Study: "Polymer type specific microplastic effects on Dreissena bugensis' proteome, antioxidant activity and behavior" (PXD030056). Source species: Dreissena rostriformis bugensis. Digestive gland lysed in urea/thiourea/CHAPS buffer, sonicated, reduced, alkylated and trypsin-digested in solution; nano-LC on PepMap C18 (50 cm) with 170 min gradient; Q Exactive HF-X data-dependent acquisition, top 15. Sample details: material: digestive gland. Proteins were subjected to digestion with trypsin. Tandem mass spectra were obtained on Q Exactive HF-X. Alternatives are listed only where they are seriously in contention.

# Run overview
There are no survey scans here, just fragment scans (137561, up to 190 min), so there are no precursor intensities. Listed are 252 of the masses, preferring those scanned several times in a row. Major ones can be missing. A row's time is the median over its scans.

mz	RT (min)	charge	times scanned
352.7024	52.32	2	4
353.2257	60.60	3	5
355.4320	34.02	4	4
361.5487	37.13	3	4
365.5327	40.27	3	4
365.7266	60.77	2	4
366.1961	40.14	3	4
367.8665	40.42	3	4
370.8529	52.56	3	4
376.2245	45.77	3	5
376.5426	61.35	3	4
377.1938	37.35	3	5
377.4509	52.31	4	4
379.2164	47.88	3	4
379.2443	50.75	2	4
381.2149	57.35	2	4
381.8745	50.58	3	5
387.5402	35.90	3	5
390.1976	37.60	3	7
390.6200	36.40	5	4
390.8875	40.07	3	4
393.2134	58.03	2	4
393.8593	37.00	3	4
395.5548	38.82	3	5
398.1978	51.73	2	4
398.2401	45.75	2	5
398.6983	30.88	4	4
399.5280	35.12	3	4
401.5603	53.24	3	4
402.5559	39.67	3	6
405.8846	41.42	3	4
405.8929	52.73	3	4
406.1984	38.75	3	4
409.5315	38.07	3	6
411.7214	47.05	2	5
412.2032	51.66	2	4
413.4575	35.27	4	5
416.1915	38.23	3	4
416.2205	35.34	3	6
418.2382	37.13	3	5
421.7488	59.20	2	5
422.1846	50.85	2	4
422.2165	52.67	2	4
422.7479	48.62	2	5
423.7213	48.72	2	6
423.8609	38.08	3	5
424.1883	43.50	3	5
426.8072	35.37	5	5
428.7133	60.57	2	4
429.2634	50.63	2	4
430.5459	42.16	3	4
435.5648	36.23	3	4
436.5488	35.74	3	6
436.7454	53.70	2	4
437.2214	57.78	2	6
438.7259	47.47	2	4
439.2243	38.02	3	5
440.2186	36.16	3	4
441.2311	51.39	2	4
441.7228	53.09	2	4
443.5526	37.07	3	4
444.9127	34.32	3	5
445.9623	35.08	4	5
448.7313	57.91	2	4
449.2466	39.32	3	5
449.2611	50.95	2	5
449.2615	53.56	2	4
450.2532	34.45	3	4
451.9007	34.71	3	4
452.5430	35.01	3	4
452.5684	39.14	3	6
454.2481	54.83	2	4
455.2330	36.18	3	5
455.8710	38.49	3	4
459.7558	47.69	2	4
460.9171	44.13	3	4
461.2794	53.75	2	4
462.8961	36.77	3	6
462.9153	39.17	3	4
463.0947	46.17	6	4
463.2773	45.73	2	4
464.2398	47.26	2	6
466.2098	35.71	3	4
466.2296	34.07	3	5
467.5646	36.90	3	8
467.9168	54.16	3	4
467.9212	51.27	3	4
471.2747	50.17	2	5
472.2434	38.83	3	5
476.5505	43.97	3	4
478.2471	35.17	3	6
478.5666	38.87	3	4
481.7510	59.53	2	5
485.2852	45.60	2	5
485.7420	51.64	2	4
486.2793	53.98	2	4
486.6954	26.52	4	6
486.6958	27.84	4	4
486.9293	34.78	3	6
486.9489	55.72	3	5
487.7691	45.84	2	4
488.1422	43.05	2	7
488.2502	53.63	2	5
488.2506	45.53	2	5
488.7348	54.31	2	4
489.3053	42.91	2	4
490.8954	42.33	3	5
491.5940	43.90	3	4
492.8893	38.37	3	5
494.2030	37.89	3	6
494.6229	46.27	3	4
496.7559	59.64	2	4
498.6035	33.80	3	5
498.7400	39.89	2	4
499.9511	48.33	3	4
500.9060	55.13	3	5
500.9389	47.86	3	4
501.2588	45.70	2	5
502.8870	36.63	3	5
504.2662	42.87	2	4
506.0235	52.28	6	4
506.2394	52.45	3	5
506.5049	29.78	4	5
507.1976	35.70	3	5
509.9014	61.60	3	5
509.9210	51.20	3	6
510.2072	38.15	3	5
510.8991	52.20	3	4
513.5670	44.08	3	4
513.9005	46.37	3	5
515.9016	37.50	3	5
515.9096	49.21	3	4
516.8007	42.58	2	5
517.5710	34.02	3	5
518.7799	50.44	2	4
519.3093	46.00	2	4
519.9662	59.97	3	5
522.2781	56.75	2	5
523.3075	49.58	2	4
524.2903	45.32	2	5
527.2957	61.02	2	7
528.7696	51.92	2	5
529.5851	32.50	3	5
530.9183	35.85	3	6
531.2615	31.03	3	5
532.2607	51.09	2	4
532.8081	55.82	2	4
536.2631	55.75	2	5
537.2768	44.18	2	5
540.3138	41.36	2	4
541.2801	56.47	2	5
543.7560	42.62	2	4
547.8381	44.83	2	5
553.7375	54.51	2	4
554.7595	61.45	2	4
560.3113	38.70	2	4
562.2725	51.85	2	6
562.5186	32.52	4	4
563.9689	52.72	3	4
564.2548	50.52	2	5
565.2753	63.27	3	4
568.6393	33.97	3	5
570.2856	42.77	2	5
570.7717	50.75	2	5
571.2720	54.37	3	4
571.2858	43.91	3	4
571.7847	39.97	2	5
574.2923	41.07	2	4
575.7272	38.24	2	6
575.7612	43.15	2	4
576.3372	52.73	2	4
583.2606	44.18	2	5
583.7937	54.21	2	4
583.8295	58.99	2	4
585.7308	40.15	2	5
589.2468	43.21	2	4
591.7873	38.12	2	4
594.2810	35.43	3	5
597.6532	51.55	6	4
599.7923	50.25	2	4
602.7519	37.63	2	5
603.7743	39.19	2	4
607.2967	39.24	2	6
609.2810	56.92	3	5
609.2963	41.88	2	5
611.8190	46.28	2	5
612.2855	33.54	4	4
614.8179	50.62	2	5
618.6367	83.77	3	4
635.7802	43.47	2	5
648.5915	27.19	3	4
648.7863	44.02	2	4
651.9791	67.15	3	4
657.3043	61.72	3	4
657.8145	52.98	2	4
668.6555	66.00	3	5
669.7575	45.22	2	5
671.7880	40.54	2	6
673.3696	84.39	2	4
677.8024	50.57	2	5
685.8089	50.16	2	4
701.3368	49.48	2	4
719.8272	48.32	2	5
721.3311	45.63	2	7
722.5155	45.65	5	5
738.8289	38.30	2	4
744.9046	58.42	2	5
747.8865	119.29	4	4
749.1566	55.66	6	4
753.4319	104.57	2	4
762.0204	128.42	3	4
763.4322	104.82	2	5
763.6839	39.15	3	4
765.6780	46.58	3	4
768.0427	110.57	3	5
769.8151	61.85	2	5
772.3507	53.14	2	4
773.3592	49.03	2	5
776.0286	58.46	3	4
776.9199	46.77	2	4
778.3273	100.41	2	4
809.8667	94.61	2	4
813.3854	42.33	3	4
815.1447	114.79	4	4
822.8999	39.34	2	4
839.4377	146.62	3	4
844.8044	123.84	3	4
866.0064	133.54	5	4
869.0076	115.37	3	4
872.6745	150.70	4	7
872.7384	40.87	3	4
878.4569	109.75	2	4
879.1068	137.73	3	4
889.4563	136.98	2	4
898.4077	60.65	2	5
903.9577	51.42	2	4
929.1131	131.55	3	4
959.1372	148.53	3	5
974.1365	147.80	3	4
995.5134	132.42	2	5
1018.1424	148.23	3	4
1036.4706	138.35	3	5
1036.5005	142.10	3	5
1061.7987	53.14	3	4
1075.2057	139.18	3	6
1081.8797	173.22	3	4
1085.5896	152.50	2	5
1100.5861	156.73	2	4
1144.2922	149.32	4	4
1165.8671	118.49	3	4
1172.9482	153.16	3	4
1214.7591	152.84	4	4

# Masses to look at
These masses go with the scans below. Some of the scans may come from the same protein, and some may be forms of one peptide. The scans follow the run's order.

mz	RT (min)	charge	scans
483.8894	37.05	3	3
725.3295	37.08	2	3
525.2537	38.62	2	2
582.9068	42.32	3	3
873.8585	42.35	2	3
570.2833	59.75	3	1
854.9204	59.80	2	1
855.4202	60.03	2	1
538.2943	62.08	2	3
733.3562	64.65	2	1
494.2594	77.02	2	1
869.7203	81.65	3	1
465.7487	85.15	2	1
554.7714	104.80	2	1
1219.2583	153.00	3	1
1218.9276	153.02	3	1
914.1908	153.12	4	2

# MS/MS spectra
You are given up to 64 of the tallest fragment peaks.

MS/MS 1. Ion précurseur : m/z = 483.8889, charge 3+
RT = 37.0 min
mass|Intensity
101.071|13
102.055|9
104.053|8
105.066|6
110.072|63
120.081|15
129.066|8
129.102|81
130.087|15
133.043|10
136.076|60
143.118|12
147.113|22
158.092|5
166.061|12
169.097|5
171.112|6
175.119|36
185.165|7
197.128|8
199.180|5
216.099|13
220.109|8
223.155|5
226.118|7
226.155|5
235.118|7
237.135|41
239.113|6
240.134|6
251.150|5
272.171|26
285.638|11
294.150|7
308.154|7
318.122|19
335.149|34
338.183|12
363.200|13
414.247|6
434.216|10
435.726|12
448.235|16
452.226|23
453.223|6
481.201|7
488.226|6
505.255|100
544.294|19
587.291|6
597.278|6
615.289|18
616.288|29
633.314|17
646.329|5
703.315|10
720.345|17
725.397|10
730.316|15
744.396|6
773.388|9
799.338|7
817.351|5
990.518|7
Explained peaks: y1 +R at 175.119 | y2 +C[Carbamidomethyl] at 335.149 | y3 +I at 448.235 | y4 +G at 505.255 | y5 +Q at 633.314 | y6 +S at 720.345 | b2 +VH at 237.135 | b3 +T at 338.183 | b4 +N at 452.226 | b5 +Y at 615.289 | b6 +D at 730.316 | b7 +S at 817.351 | y1-NH3 at 158.092 | y2-NH3 at 318.122 | y4-NH3 at 488.226 | y5-NH3 at 616.288 | y6-NH3 at 703.315 | b4-H2O at 434.216 | b5-H2O at 597.278 | b7-H2O at 799.338 | a5 at 587.291 | int GI-CO at 143.118 | int GI at 171.112 | int TN at 216.099 | int HT at 239.113 | imm(Q) at 101.071 | imm(H) at 110.072 | imm(C(cam)) at 133.043 | imm(Y) at 136.076
Top candidate: VHTNYDSQGIC[Carbamidomethyl]R
ID confidence: 99%
Source protein: BPTI/Kunitz inhibitor domain-containing protein (DPMN_086696, A0A9D4QVF3, Dreissena polymorpha)

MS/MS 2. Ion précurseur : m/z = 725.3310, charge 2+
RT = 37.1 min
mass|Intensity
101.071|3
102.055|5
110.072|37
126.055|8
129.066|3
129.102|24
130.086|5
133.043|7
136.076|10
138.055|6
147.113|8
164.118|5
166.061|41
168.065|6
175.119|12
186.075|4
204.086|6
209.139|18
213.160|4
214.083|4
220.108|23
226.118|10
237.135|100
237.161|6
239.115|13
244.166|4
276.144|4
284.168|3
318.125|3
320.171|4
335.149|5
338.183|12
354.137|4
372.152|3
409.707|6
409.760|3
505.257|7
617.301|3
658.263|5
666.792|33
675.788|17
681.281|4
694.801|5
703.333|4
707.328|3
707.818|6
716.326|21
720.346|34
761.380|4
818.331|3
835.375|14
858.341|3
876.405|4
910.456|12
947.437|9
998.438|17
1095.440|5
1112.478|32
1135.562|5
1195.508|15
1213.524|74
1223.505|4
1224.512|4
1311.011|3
Same neutral mass as scan 1, at another charge and at about the same time. Recurring here: scan 1's b2, b3, y1, y2, y4 and y6.
Explained peaks: y1 +R at 175.119 | y2 +C[Carbamidomethyl] at 335.149 | y4 +GI at 505.257 | y6 +SQ at 720.346 | y7 +D at 835.375 | y8 +Y at 998.438 | y9 +N at 1112.478 | y10 +T at 1213.524 | b2 +VH at 237.135 | b3 +T at 338.183 | y2-NH3 at 318.125 | y9-NH3 at 1095.440 | y10-H2O at 1195.508 | y11-H2O++ at 666.792 | b3-H2O at 320.171 | a2 at 209.139 | p-H2O++ at 716.326 | int HT at 239.115 | imm(Q) at 101.071 | imm(H) at 110.072 | imm(C(cam)) at 133.043 | imm(Y) at 136.076
Top candidate: VHTNYDSQGIC[Carbamidomethyl]R
ID confidence: 99%
Source protein: BPTI/Kunitz inhibitor domain-containing protein (DPMN_086696, A0A9D4QVF3, Dreissena polymorpha)

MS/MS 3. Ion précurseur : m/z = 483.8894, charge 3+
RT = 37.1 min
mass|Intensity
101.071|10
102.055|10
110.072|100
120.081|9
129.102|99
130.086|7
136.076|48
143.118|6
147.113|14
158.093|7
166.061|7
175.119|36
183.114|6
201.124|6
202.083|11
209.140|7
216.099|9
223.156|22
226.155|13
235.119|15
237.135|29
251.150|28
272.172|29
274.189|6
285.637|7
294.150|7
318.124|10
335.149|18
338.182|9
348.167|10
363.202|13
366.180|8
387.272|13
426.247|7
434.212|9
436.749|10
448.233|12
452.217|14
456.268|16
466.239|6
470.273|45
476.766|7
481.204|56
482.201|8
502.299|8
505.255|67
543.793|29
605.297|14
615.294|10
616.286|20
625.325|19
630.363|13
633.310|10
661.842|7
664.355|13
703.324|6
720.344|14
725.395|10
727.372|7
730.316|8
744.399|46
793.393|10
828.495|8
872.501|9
The same neutral mass as scan 2, in a different charge state and at about the same time. Shared peaks include that scan's b2, b3, y1, y2, y4 and y6.
Explained peaks: y1 +R at 175.119 | y2 +C[Carbamidomethyl] at 335.149 | y3 +I at 448.233 | y4 +G at 505.255 | y5 +Q at 633.310 | y6 +S at 720.344 | b2 +VH at 237.135 | b3 +T at 338.182 | b5 +NY at 615.294 | b6 +D at 730.316 | y1-NH3 at 158.093 | y2-NH3 at 318.124 | y5-NH3 at 616.286 | y6-NH3 at 703.324 | b4-H2O at 434.212 | a2 at 209.140 | imm(Q) at 101.071 | imm(H) at 110.072 | imm(Y) at 136.076
Top candidate: VHTNYDSQGIC[Carbamidomethyl]R
ID confidence: 99%
Source protein: BPTI/Kunitz inhibitor domain-containing protein (DPMN_086696, A0A9D4QVF3, Dreissena polymorpha)

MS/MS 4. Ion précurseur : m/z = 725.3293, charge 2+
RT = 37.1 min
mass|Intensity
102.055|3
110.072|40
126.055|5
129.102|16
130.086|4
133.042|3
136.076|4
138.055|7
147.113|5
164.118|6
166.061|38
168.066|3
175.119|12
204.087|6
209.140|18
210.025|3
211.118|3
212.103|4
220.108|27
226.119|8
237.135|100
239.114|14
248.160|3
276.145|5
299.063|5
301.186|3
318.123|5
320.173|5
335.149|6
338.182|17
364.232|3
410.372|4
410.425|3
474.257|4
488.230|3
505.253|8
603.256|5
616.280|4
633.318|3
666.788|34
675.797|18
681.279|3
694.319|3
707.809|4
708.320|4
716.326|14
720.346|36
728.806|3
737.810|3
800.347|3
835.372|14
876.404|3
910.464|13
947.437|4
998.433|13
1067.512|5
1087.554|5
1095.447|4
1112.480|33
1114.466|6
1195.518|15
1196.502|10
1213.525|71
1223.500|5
Same neutral mass as scan 1, in a different charge state and at about the same time. The peaks in common include that scan's b2, b3, y1, y2, y4, y5 and y6.
Explained peaks: y1 +R at 175.119 | y2 +C[Carbamidomethyl] at 335.149 | y4 +GI at 505.253 | y5 +Q at 633.318 | y6 +S at 720.346 | y7 +D at 835.372 | y8 +Y at 998.433 | y9 +N at 1112.480 | y10 +T at 1213.525 | y11++ +H at 675.797 | b2 +VH at 237.135 | b3 +T at 338.182 | y2-NH3 at 318.123 | y4-NH3 at 488.230 | y9-NH3 at 1095.447 | y10-H2O at 1195.518 | y10-NH3 at 1196.502 | y11-H2O++ at 666.788 | b3-H2O at 320.173 | a2 at 209.140 | p-H2O++ at 716.326 | int HT-CO at 211.118 | int HT at 239.114 | imm(H) at 110.072 | imm(C(cam)) at 133.042 | imm(Y) at 136.076
Top candidate: VHTNYDSQGIC[Carbamidomethyl]R
ID confidence: 99%
Source protein: BPTI/Kunitz inhibitor domain-containing protein (DPMN_086696, A0A9D4QVF3, Dreissena polymorpha)

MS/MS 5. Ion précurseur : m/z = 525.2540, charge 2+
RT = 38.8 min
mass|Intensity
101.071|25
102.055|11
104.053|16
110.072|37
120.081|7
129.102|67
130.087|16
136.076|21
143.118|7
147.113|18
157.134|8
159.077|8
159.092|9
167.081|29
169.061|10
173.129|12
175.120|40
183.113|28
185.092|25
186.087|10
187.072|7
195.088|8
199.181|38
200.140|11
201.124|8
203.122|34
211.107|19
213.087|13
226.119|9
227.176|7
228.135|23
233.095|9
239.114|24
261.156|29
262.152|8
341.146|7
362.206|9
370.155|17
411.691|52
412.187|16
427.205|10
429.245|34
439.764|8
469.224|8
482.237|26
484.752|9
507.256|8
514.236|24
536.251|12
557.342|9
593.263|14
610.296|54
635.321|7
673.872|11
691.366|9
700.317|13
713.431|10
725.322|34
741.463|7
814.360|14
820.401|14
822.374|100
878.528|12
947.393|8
Explained peaks: y1 +R at 175.120 | y2 +S at 262.152 | y4 +GY at 482.237 | y5 +Q at 610.296 | y6 +D at 725.322 | y7 +P at 822.374 | y7++ at 411.691 | b2 +LN at 228.135 | y5-NH3 at 593.263 | b2-NH3 at 211.107 | a2 at 200.140 | int PDQ at 341.146 | imm(Q) at 101.071 | imm(Y) at 136.076
Top candidate: LNPDQGYSR
ID confidence: 99%
Source protein: BPTI/Kunitz inhibitor domain-containing protein (DPMN_086696, A0A9D4QVF3, Dreissena polymorpha)

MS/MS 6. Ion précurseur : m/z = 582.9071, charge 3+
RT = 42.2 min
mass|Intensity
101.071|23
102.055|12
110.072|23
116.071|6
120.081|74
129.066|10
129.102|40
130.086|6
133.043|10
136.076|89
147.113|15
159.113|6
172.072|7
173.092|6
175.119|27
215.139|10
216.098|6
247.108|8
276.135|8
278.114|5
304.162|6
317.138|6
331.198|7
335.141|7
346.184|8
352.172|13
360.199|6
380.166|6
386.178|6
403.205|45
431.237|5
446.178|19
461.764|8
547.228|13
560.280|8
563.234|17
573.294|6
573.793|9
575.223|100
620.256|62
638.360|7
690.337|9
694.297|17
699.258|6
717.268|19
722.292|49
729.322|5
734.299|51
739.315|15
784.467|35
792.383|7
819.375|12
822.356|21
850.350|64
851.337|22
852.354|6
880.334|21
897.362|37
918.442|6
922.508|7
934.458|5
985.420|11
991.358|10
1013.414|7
Explained peaks: y1 +R at 175.119 | y3 +GN at 346.184 | y4 +G at 403.205 | y5 +C[Carbamidomethyl] at 563.234 | y6 +G at 620.256 | y7 +N at 734.299 | y8 +Y at 897.362 | b2 +RC[Carbamidomethyl] at 317.138 | b3 +E at 446.178 | b4 +E at 575.223 | b5 +F at 722.292 | b6 +Q at 850.350 | b7 +Y at 1013.414 | y4-NH3 at 386.178 | y7-NH3 at 717.268 | y8-NH3 at 880.334 | a4 at 547.228 | a5 at 694.297 | a6 at 822.356 | a7 at 985.420 | int NG at 172.072 | int FQ at 276.135 | int YN at 278.114 | imm(Q) at 101.071 | imm(E) at 102.055 | imm(F) at 120.081 | imm(C(cam)) at 133.043 | imm(Y) at 136.076
Top candidate: RC[Carbamidomethyl]EEFQYNGC[Carbamidomethyl]GGNR
ID confidence: 99%
Source protein: BPTI/Kunitz inhibitor domain-containing protein (DPMN_086696, A0A9D4QVF3, Dreissena polymorpha)

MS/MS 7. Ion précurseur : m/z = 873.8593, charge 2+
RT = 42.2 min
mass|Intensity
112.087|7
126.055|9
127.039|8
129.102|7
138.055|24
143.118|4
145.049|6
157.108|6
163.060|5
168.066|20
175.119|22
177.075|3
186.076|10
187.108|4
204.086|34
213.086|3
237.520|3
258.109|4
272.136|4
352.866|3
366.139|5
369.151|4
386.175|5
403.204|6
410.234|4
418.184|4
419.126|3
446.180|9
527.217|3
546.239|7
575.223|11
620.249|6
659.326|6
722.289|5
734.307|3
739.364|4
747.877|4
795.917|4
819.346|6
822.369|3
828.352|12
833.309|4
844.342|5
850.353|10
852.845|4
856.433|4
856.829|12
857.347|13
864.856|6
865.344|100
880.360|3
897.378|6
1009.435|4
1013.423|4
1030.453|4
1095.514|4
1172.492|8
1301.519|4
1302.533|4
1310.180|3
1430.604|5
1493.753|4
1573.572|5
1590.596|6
Same neutral mass as scan 6, in a different charge state and at about the same time. The peaks in common include that scan's b5, b6, b7, y1, y4, y6, y7 and y8.
Explained peaks: y1 +R at 175.119 | y4 +GGN at 403.204 | y6 +GC[Carbamidomethyl] at 620.249 | y7 +N at 734.307 | y8 +Y at 897.378 | y10 +FQ at 1172.492 | y11 +E at 1301.519 | y13 +C[Carbamidomethyl]E at 1590.596 | b3 +RC[Carbamidomethyl]E at 446.180 | b4 +E at 575.223 | b5 +F at 722.289 | b6 +Q at 850.353 | b7 +Y at 1013.423 | y1-H2O at 157.108 | y2-NH3 at 272.136 | y4-NH3 at 386.175 | y13-NH3 at 1573.572 | b6-NH3 at 833.309 | a3 at 418.184 | p-H2O++ at 864.856 | p-NH3++ at 865.344 | imm(R-NH3) at 112.087 | y11 iso1 at 1302.533
Top candidate: RC[Carbamidomethyl]EEFQYNGC[Carbamidomethyl]GGNR
ID confidence: 99%
Source protein: BPTI/Kunitz inhibitor domain-containing protein (DPMN_086696, A0A9D4QVF3, Dreissena polymorpha)

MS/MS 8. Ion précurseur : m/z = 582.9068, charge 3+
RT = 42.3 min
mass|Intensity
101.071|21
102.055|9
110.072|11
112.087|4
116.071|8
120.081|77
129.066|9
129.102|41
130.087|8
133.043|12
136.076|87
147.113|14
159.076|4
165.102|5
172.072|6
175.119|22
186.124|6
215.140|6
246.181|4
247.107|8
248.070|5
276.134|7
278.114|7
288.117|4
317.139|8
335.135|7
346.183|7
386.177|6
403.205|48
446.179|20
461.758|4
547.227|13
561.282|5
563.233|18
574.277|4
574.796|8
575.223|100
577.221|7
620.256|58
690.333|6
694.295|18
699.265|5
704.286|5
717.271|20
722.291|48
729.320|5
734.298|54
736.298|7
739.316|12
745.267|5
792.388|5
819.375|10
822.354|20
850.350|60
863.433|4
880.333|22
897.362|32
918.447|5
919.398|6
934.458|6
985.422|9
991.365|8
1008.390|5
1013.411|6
Same precursor as scan 6 and at about the same time. The peaks in common include scan 6's b7, y1, y3, y4, y5, y6, y7 and y8.
Explained peaks: y1 +R at 175.119 | y3 +GN at 346.183 | y4 +G at 403.205 | y5 +C[Carbamidomethyl] at 563.233 | y6 +G at 620.256 | y7 +N at 734.298 | y8 +Y at 897.362 | b2 +RC[Carbamidomethyl] at 317.139 | b3 +E at 446.179 | b4 +E at 575.223 | b4++ at 288.117 | b5 +F at 722.291 | b6 +Q at 850.350 | b7 +Y at 1013.411 | y4-NH3 at 386.177 | y7-NH3 at 717.271 | y8-NH3 at 880.333 | y9-NH3 at 1008.390 | b5-H2O at 704.286 | a4 at 547.227 | a5 at 694.295 | a6 at 822.354 | a7 at 985.422 | int NG at 172.072 | int FQ at 276.134 | int YN at 278.114 | int YNG at 335.135 | imm(Q) at 101.071 | imm(E) at 102.055 | imm(R-NH3) at 112.087 | imm(F) at 120.081 | imm(C(cam)) at 133.043 | imm(Y) at 136.076
Top candidate: RC[Carbamidomethyl]EEFQYNGC[Carbamidomethyl]GGNR
ID confidence: 99%
Source protein: BPTI/Kunitz inhibitor domain-containing protein (DPMN_086696, A0A9D4QVF3, Dreissena polymorpha)

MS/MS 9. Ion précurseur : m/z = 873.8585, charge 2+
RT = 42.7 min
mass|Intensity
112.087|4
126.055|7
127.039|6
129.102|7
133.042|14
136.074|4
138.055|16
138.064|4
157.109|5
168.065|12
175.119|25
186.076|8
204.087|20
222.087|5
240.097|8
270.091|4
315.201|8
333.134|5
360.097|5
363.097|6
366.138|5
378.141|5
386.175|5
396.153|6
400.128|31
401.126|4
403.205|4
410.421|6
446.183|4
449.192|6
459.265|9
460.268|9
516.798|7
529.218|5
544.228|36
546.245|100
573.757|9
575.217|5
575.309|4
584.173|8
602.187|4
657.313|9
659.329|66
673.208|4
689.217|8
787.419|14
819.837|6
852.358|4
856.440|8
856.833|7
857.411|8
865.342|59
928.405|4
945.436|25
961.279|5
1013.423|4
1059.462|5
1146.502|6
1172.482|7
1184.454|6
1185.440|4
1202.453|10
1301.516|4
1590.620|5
The same precursor as scan 7 and at about the same time. The peaks in common include scan 7's b3, b4, b7, y1, y4, y10, y11 and y13.
Explained peaks: y1 +R at 175.119 | y4 +GGN at 403.205 | y8++ at 449.192 | y10 +FQ at 1172.482 | y11 +E at 1301.516 | y13 +C[Carbamidomethyl]E at 1590.620 | b3 +RC[Carbamidomethyl]E at 446.183 | b4 +E at 575.217 | b7 +FQY at 1013.423 | y1-H2O at 157.109 | y4-NH3 at 386.175 | p-NH3++ at 865.342 | imm(R-NH3) at 112.087 | imm(C(cam)) at 133.042 | imm(Y) at 136.074
Top candidate: RC[Carbamidomethyl]EEFQYNGC[Carbamidomethyl]GGNR
ID confidence: 85%
Alternatives: something else [15%]
Source protein: BPTI/Kunitz inhibitor domain-containing protein (DPMN_086696, A0A9D4QVF3, Dreissena polymorpha)

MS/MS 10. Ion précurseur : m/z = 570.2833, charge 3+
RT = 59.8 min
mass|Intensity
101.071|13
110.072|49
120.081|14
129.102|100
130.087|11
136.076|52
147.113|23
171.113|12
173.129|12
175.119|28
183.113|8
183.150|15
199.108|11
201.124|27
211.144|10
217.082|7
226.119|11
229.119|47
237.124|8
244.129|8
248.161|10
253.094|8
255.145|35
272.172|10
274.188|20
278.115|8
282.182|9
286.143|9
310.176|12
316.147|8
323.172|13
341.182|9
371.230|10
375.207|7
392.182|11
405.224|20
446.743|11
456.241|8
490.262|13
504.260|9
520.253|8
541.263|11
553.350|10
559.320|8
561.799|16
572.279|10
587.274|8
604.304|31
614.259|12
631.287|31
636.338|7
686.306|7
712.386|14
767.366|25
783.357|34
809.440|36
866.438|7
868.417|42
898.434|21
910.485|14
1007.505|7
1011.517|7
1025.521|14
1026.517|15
Explained peaks: y1 +R at 175.119 | y2 +V at 274.188 | y4 +SE at 490.262 | y5 +N at 604.304 | y6 +Y at 767.366 | y7 +T at 868.417 | b2 +DK at 244.129 | b5 +VC[Carbamidomethyl]Q at 631.287 | b5++ at 316.147 | y4-NH3++ at 237.124 | y5-NH3 at 587.274 | b2-H2O at 226.119 | b5-NH3 at 614.259 | imm(Q) at 101.071 | imm(Y) at 136.076
Top candidate: DKVC[Carbamidomethyl]QPLTYNSEVR
ID confidence: 99%
Source protein: BPTI/Kunitz inhibitor domain-containing protein (DPMN_086696, A0A9D4QVF3, Dreissena polymorpha)

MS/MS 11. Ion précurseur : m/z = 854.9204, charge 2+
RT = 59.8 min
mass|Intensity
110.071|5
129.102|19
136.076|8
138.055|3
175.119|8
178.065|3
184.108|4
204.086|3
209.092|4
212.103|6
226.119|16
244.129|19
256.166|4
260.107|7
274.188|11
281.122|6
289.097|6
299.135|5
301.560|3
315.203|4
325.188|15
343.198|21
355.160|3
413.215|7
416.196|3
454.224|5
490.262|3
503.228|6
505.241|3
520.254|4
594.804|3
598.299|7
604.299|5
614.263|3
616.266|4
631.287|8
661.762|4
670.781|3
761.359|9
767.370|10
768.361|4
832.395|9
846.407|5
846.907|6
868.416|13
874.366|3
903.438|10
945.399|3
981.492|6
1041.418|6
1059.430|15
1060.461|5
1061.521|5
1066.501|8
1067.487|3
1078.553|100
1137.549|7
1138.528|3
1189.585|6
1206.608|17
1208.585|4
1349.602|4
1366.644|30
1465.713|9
Same neutral mass as scan 10, in a different charge state and at about the same time. Recurring here: scan 10's b2, b5, y1, y2, y4, y5, y6 and y7.
Explained peaks: y1 +R at 175.119 | y2 +V at 274.188 | y4 +SE at 490.262 | y5 +N at 604.299 | y6 +Y at 767.370 | y7 +T at 868.416 | y8 +L at 981.492 | y9 +P at 1078.553 | y10 +Q at 1206.608 | y11 +C[Carbamidomethyl] at 1366.644 | y12 +V at 1465.713 | b2 +DK at 244.129 | b3 +V at 343.198 | b4 +C[Carbamidomethyl] at 503.228 | b5 +Q at 631.287 | y9-NH3 at 1061.521 | y10-NH3 at 1189.585 | y10-H2O++ at 594.804 | b2-H2O at 226.119 | b3-H2O at 325.188 | b5-NH3 at 614.263 | a3 at 315.203 | p-NH3++ at 846.407 | int VC[Carbamidomethyl] at 260.107 | int C[Carbamidomethyl]Q at 289.097 | imm(Y) at 136.076 | p-NH3++ iso1 at 846.907
Top candidate: DKVC[Carbamidomethyl]QPLTYNSEVR
ID confidence: 99%
Source protein: BPTI/Kunitz inhibitor domain-containing protein (DPMN_086696, A0A9D4QVF3, Dreissena polymorpha)

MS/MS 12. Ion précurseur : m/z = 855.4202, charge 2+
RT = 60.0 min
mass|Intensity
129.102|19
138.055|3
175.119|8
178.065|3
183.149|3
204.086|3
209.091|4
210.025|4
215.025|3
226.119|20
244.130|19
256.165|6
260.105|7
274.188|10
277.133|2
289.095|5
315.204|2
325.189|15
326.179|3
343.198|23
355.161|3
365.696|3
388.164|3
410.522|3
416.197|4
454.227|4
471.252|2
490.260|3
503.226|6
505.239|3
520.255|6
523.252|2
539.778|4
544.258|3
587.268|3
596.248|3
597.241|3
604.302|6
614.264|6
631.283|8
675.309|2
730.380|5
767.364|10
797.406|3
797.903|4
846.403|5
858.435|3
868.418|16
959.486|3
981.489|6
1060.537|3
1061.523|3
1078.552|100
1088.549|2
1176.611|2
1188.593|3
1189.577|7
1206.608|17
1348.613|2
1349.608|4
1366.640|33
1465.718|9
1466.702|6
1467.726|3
Explained peaks: y1 +R at 175.119 | y2 +V at 274.188 | y4 +SE at 490.260 | y5 +N at 604.302 | y6 +Y at 767.364 | y7 +T at 868.418 | y8 +L at 981.489 | y9 +P at 1078.552 | y9++ at 539.778 | y10 +Q at 1206.608 | y11 +C[Carbamidomethyl] at 1366.640 | y12 +V at 1465.718 | y13++ +K at 797.406 | b2 +DK at 244.130 | b3 +V at 343.198 | b4 +C[Carbamidomethyl] at 503.226 | b5 +Q at 631.283 | y5-NH3 at 587.268 | y9-H2O at 1060.537 | y9-NH3 at 1061.523 | y10-H2O at 1188.593 | y10-NH3 at 1189.577 | y11-H2O at 1348.613 | y11-NH3 at 1349.608 | y11-NH3++ at 675.309 | b2-H2O at 226.119 | b3-H2O at 325.189 | b5-NH3 at 614.264 | b9-H2O++ at 544.258 | a3 at 315.204 | p-NH3++ at 846.403 | int VC[Carbamidomethyl] at 260.105 | int C[Carbamidomethyl]Q at 289.095 | int VC[Carbamidomethyl]Q at 388.164 | y13++ iso1 at 797.903
Top candidate: DKVC[Carbamidomethyl]QPLTYNSEVR picked at isotope +1
ID confidence: 99%
Source protein: BPTI/Kunitz inhibitor domain-containing protein (DPMN_086696, A0A9D4QVF3, Dreissena polymorpha)

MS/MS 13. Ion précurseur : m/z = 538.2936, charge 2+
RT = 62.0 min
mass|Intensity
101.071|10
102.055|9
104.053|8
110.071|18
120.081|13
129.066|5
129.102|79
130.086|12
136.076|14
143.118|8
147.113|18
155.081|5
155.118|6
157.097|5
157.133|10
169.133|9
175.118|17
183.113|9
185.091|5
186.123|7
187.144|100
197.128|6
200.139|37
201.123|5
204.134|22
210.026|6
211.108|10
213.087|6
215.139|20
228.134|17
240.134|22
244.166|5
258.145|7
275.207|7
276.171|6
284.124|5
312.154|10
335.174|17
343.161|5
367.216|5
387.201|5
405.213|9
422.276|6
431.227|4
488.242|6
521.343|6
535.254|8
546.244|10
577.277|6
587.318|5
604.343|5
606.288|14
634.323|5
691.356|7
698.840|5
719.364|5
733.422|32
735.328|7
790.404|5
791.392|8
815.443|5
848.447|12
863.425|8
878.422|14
Explained peaks: y1 +K at 147.113 | y2 +K at 275.207 | y3 +F at 422.276 | y4 +V at 521.343 | y6 +PD at 733.422 | y6++ at 367.216 | y7 +D at 848.447 | b2 +NL at 228.134 | b3 +D at 343.161 | y1-H2O at 129.102 | y1-NH3 at 130.086 | b2-NH3 at 211.108 | a2 at 200.139 | int PDV at 312.154 | int PDVFK at 587.318 | imm(F) at 120.081
Top candidate: NLDPDVFKK
ID confidence: 90%
Source protein: DUF1772 domain-containing protein (DPMN_063210, A0A9D4CB75, Dreissena polymorpha)
Probably mixed in: TIEKFEKEAAEMGK (3+, m/z 537.61): y2 at 204.134 | b2 at 215.139 | y3 at 335.174 | y5 at 535.254 | y6 at 606.288 | y7 at 735.328 | y8 at 863.425

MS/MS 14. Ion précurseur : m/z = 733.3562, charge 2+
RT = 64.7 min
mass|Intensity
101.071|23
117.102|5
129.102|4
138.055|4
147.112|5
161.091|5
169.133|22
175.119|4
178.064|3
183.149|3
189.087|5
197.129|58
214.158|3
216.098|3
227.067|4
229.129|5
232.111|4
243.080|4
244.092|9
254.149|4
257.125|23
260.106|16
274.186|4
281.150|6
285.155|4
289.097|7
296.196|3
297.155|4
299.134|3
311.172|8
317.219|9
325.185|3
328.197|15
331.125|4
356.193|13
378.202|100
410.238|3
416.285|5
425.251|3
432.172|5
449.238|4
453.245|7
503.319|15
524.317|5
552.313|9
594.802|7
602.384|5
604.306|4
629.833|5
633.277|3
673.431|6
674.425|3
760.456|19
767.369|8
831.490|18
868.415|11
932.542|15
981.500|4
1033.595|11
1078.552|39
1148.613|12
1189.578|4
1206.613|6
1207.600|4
Against scan 11, this peptide measures about 243.13 Da lighter. Recurring here: that scan's y1, y2, y5, y6, y7, y8, y9 and y10. Shifted by that mass: scan 11's b4 to 260.106 (b2 here).
Explained peaks: y1 +R at 175.119 | y2 +V at 274.186 | y5 +NSE at 604.306 | y6 +Y at 767.369 | y7 +T at 868.415 | y8 +L at 981.500 | y9 +P at 1078.552 | y10 +Q at 1206.613 | b2 +VC[Carbamidomethyl] at 260.106 | y10-NH3 at 1189.578 | y10-H2O++ at 594.802 | a2 at 232.111 | imm(Q) at 101.071
Top candidate: VC[Carbamidomethyl]QPLTYNSEVR
ID confidence: 99%
Source protein: BPTI/Kunitz inhibitor domain-containing protein (DPMN_086696, A0A9D4QVF3, Dreissena polymorpha)

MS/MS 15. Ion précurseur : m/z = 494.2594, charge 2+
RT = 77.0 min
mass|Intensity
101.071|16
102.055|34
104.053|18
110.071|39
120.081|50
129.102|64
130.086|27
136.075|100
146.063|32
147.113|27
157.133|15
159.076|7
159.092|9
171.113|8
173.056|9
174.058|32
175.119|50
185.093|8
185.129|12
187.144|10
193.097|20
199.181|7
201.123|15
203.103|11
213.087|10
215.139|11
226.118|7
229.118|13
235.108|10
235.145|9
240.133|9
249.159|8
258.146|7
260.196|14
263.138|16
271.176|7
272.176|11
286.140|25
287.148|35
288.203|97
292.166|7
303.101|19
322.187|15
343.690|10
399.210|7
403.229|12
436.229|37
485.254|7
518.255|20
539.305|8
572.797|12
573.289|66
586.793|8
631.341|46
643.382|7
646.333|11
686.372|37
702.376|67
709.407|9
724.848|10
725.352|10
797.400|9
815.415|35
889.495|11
Explained peaks: y1 +R at 175.119 | y2 +I at 288.203 | y3 +D at 403.229 | y4 +D at 518.255 | y5 +L at 631.341 | y6 +A at 702.376 | b2 +GD at 173.056 | b3 +I at 286.140 | y2-NH3 at 271.176 | a3 at 258.146 | p-H2O++ at 485.254
Top candidate: GDIALDDIR
ID confidence: 99%
Source protein: MAM domain-containing protein (DPMN_011708, A0A9D4N251, Dreissena polymorpha)

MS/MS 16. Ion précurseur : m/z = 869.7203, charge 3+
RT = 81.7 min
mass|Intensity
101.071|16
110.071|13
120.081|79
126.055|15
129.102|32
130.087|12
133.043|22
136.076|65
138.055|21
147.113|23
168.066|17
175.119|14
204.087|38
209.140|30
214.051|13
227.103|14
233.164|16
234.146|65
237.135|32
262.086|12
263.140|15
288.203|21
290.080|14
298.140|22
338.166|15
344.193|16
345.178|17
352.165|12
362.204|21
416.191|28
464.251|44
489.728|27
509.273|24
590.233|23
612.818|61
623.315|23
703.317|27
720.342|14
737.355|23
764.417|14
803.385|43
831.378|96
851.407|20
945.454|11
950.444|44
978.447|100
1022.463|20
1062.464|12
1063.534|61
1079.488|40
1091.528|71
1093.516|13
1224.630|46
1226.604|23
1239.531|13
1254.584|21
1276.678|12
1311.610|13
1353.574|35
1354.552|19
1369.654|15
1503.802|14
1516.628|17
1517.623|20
Explained peaks: y1 +K at 147.113 | y2 +S at 234.146 | y3 +Q at 362.204 | y4 +F at 509.273 | y5 +N at 623.315 | y6 +N at 737.355 | y7 +N at 851.407 | y9 +GN at 1022.463 | y10 +G at 1079.488 | y11 +C[Carbamidomethyl] at 1239.531 | y13 +GG at 1353.574 | y14 +Y at 1516.628 | b5 at 590.233 | b6 +L at 703.317 | b6++ at 352.165 | b7 +Q at 831.378 | b7++ at 416.191 | b8 +F at 978.447 | b8++ at 489.728 | b9 +I at 1091.528 | b10 +Y at 1254.584 | b11 +G at 1311.610 | y1-H2O at 129.102 | y1-NH3 at 130.087 | y3-H2O at 344.193 | y3-NH3 at 345.178 | y6-NH3 at 720.342 | y10-NH3 at 1062.464 | a7 at 803.385 | a9 at 1063.534 | a10 at 1226.604 | int EC[Carbamidomethyl]-CO at 262.086 | int EC[Carbamidomethyl] at 290.080 | imm(Q) at 101.071 | imm(F) at 120.081 | imm(C(cam)) at 133.043 | imm(Y) at 136.076 | y14 iso1 at 1517.623
Top candidate: SRGEC[Carbamidomethyl]LQFIYGGC[Carbamidomethyl]GGNNNNFQSK
ID confidence: 99%
Source protein: BPTI/Kunitz inhibitor domain-containing protein (DPMN_086696, A0A9D4QVF3, Dreissena polymorpha)

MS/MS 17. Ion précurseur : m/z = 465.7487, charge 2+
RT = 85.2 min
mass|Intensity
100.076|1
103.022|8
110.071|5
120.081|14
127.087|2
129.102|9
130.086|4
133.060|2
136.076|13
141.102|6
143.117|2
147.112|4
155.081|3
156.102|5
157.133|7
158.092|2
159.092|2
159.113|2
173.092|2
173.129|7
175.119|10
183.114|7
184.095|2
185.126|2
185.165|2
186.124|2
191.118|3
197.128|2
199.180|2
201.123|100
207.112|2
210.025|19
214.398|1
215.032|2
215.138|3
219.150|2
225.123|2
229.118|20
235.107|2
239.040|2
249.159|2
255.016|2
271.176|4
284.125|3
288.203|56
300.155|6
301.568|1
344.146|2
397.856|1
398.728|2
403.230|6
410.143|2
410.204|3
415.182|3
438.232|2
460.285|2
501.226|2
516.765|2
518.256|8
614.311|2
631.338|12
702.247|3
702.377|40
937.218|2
Relative to scan 15, the neutral mass is about 57.02 Da lighter. Shared peaks include scan 15's y1, y2, y3, y4, y5 and y6. Moved by the same mass: that scan's b3 to 229.118 (b2 here).
Explained peaks: y1 +R at 175.119 | y2 +I at 288.203 | y3 +D at 403.230 | y4 +D at 518.256 | y5 +L at 631.338 | y6 +A at 702.377 | b2 +DI at 229.118 | b3 +A at 300.155 | y1-NH3 at 158.092 | y2-NH3 at 271.176 | y4-NH3 at 501.226 | y5-NH3 at 614.311 | a2 at 201.123 | int IA-CO at 157.133 | int IA at 185.126 | int LDD at 344.146 | int ALDD at 415.182
Top candidate: DIALDDIR
ID confidence: 99%
Source protein: MAM domain-containing protein (DPMN_011708, A0A9D4N251, Dreissena polymorpha)

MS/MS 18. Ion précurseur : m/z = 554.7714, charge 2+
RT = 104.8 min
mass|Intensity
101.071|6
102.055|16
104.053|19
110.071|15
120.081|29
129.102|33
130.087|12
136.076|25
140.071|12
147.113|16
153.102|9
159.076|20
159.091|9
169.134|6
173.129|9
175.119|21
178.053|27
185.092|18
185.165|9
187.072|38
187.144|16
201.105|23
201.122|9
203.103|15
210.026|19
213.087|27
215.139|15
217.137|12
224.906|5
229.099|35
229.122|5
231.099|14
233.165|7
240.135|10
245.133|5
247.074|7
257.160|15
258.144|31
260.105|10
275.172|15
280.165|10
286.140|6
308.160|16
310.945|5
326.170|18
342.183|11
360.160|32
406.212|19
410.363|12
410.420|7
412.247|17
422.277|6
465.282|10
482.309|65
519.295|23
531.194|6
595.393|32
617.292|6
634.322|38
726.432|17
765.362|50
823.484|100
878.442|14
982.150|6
Explained peaks: y1 +K at 147.113 | y3 +C[Carbamidomethyl]V at 406.212 | y4 +I at 519.295 | y5 +D at 634.322 | y6 +M at 765.362 | y7 +I at 878.442 | b2 +TE at 231.099 | y1-H2O at 129.102 | y1-NH3 at 130.087 | y5-NH3 at 617.292 | b2-H2O at 213.087 | b3-H2O at 326.170 | a2 at 203.103 | int IMD at 360.160 | imm(E) at 102.055 | imm(M) at 104.053
Top candidate: TEIMDIC[Carbamidomethyl]VK
ID confidence: 98%
Source protein: Uncharacterized protein (DPMN_077694, A0A9D3YPA9, Dreissena polymorpha)

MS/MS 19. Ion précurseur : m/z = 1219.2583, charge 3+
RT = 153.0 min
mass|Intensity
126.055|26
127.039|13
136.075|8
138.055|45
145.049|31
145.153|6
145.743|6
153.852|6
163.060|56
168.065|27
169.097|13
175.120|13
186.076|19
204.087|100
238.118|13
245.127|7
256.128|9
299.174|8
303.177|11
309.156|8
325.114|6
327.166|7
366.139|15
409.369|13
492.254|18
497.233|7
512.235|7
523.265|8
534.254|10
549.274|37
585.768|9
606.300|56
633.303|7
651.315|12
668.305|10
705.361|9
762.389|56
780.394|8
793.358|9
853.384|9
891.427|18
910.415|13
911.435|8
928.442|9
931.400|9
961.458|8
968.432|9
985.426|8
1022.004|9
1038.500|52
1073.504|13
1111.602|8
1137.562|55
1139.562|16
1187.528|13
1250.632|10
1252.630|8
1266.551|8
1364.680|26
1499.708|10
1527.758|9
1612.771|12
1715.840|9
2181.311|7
Explained peaks: y1 +R at 175.120 | y4 +PGY at 492.254 | y5 +G at 549.274 | y6 +G at 606.300 | y7 +V at 705.361 | y8 +G at 762.389 | y9 +E at 891.427 | y10 +F at 1038.500 | y11 +V at 1137.562 | y12 +I at 1250.632 | y13 +N at 1364.680 | y14 +Y at 1527.758 | y16 +ST at 1715.840 | b14 at 1499.708 | b15 +L at 1612.771 | y4-NH3++ at 238.118 | y18-H2O++ at 928.442 | b7-NH3 at 668.305 | b8-H2O at 853.384 | b9-NH3 at 968.432 | int PA at 169.097 | int PAS at 256.128 | int LGQ at 299.174 | int PASA at 327.166 | imm(Y) at 136.075
Top candidate: VGTQGNQWNLGQTDLPASASTYNIVFEGVGGPGYR picked at isotope +2
ID confidence: 90%
Source protein: MAM domain-containing protein (DPMN_011708, A0A9D4N251, Dreissena polymorpha)

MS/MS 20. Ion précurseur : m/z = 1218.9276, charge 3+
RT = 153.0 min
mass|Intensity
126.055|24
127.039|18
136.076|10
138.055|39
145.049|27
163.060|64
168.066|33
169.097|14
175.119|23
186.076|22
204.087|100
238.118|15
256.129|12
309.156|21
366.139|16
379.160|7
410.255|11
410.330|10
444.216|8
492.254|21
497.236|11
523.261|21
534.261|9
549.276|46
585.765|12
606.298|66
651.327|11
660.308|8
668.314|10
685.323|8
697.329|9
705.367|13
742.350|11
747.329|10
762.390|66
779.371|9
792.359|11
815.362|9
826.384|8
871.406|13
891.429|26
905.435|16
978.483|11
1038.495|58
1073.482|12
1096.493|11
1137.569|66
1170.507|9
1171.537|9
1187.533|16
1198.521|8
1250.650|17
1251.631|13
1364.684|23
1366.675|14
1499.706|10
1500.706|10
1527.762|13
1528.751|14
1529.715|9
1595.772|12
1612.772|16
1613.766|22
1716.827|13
Explained peaks: y1 +R at 175.119 | y4 +PGY at 492.254 | y5 +G at 549.276 | y6 +G at 606.298 | y7 +V at 705.367 | y8 +G at 762.390 | y9 +E at 891.429 | y10 +F at 1038.495 | y11 +V at 1137.569 | y12 +I at 1250.650 | y13 +N at 1364.684 | y14 +Y at 1527.762 | b7 at 685.323 | b8 +W at 871.406 | b15 at 1612.772 | y4-NH3++ at 238.118 | int PA at 169.097 | int PAS at 256.129 | int TYN at 379.160 | imm(Y) at 136.076 | b15 iso1 at 1613.766
Top candidate: VGTQGNQWNLGQTDLPASASTYNIVFEGVGGPGYR picked at isotope +1
ID confidence: 90%
Source protein: MAM domain-containing protein (DPMN_011708, A0A9D4N251, Dreissena polymorpha)

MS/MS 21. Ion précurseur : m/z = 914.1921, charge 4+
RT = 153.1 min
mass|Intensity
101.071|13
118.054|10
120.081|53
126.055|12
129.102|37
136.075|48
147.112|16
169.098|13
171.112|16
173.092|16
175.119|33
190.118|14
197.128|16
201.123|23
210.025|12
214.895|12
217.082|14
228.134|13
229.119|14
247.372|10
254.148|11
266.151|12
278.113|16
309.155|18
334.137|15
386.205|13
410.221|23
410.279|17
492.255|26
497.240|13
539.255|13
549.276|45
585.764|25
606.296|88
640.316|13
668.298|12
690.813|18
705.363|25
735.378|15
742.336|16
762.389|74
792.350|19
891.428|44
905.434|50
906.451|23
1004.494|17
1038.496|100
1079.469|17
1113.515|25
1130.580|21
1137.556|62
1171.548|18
Explained peaks: y1 +R at 175.119 | y4 +PGY at 492.255 | y5 +G at 549.276 | y6 +G at 606.296 | y7 +V at 705.363 | y8 +G at 762.389 | y9 +E at 891.428 | y10 +F at 1038.496 | y11 +V at 1137.556 | b4 at 386.205 | b6-H2O at 539.255 | b7-NH3 at 668.298 | a2 at 129.102 | int PA at 169.098 | int LG at 171.112 | int DL-CO at 201.123 | int TD at 217.082 | int NL at 228.134 | int DL at 229.119 | int YN at 278.113 | int FEG at 334.137 | imm(Q) at 101.071 | imm(F) at 120.081 | imm(Y) at 136.075
Top candidate: VGTQGNQWNLGQTDLPASASTYNIVFEGVGGPGYR
ID confidence: 90%
Source protein: MAM domain-containing protein (DPMN_011708, A0A9D4N251, Dreissena polymorpha)

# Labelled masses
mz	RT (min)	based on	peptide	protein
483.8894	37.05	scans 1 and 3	VHTNYDSQGIC[Carbamidomethyl]R	BPTI/Kunitz inhibitor domain-containing protein (A0A9D4QVF3)
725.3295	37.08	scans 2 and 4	VHTNYDSQGIC[Carbamidomethyl]R	BPTI/Kunitz inhibitor domain-containing protein (A0A9D4QVF3)
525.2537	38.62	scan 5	LNPDQGYSR	BPTI/Kunitz inhibitor domain-containing protein (A0A9D4QVF3)
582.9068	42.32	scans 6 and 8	RC[Carbamidomethyl]EEFQYNGC[Carbamidomethyl]GGNR	BPTI/Kunitz inhibitor domain-containing protein (A0A9D4QVF3)
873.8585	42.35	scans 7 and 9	RC[Carbamidomethyl]EEFQYNGC[Carbamidomethyl]GGNR	BPTI/Kunitz inhibitor domain-containing protein (A0A9D4QVF3)
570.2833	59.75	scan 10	DKVC[Carbamidomethyl]QPLTYNSEVR	BPTI/Kunitz inhibitor domain-containing protein (A0A9D4QVF3)
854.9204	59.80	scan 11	DKVC[Carbamidomethyl]QPLTYNSEVR	BPTI/Kunitz inhibitor domain-containing protein (A0A9D4QVF3)
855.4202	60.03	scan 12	DKVC[Carbamidomethyl]QPLTYNSEVR picked at isotope +1	BPTI/Kunitz inhibitor domain-containing protein (A0A9D4QVF3)
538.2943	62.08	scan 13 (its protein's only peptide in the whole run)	NLDPDVFKK	DUF1772 domain-containing protein (A0A9D4CB75) (rests on one peptide)
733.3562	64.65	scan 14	VC[Carbamidomethyl]QPLTYNSEVR	BPTI/Kunitz inhibitor domain-containing protein (A0A9D4QVF3)
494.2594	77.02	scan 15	GDIALDDIR	MAM domain-containing protein (A0A9D4N251)
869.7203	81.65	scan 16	SRGEC[Carbamidomethyl]LQFIYGGC[Carbamidomethyl]GGNNNNFQSK	BPTI/Kunitz inhibitor domain-containing protein (A0A9D4QVF3)
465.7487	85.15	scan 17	DIALDDIR	MAM domain-containing protein (A0A9D4N251)
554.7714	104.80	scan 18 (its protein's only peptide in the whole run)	TEIMDIC[Carbamidomethyl]VK	Uncharacterized protein (A0A9D3YPA9) (rests on one peptide)
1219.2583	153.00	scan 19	VGTQGNQWNLGQTDLPASASTYNIVFEGVGGPGYR picked at isotope +2	MAM domain-containing protein (A0A9D4N251)
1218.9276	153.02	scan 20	VGTQGNQWNLGQTDLPASASTYNIVFEGVGGPGYR picked at isotope +1	MAM domain-containing protein (A0A9D4N251)
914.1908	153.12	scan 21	VGTQGNQWNLGQTDLPASASTYNIVFEGVGGPGYR	MAM domain-containing protein (A0A9D4N251)

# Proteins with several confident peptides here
- Scans 1, 2, 3, 4, 5, 6, 7, 8, 9, 10, 11, 12, 14 and 16: 6 peptides of BPTI/Kunitz inhibitor domain-containing protein (DPMN_086696, A0A9D4QVF3, Dreissena polymorpha). These scans cover residues 43-63, 137-159, 419-432 and 559-572 of its 618 residues.
- Scans 15, 17, 19, 20 and 21: 3 peptides of MAM domain-containing protein (DPMN_011708, A0A9D4N251, Dreissena polymorpha). These scans cover residues 15-58 of its 85 residues.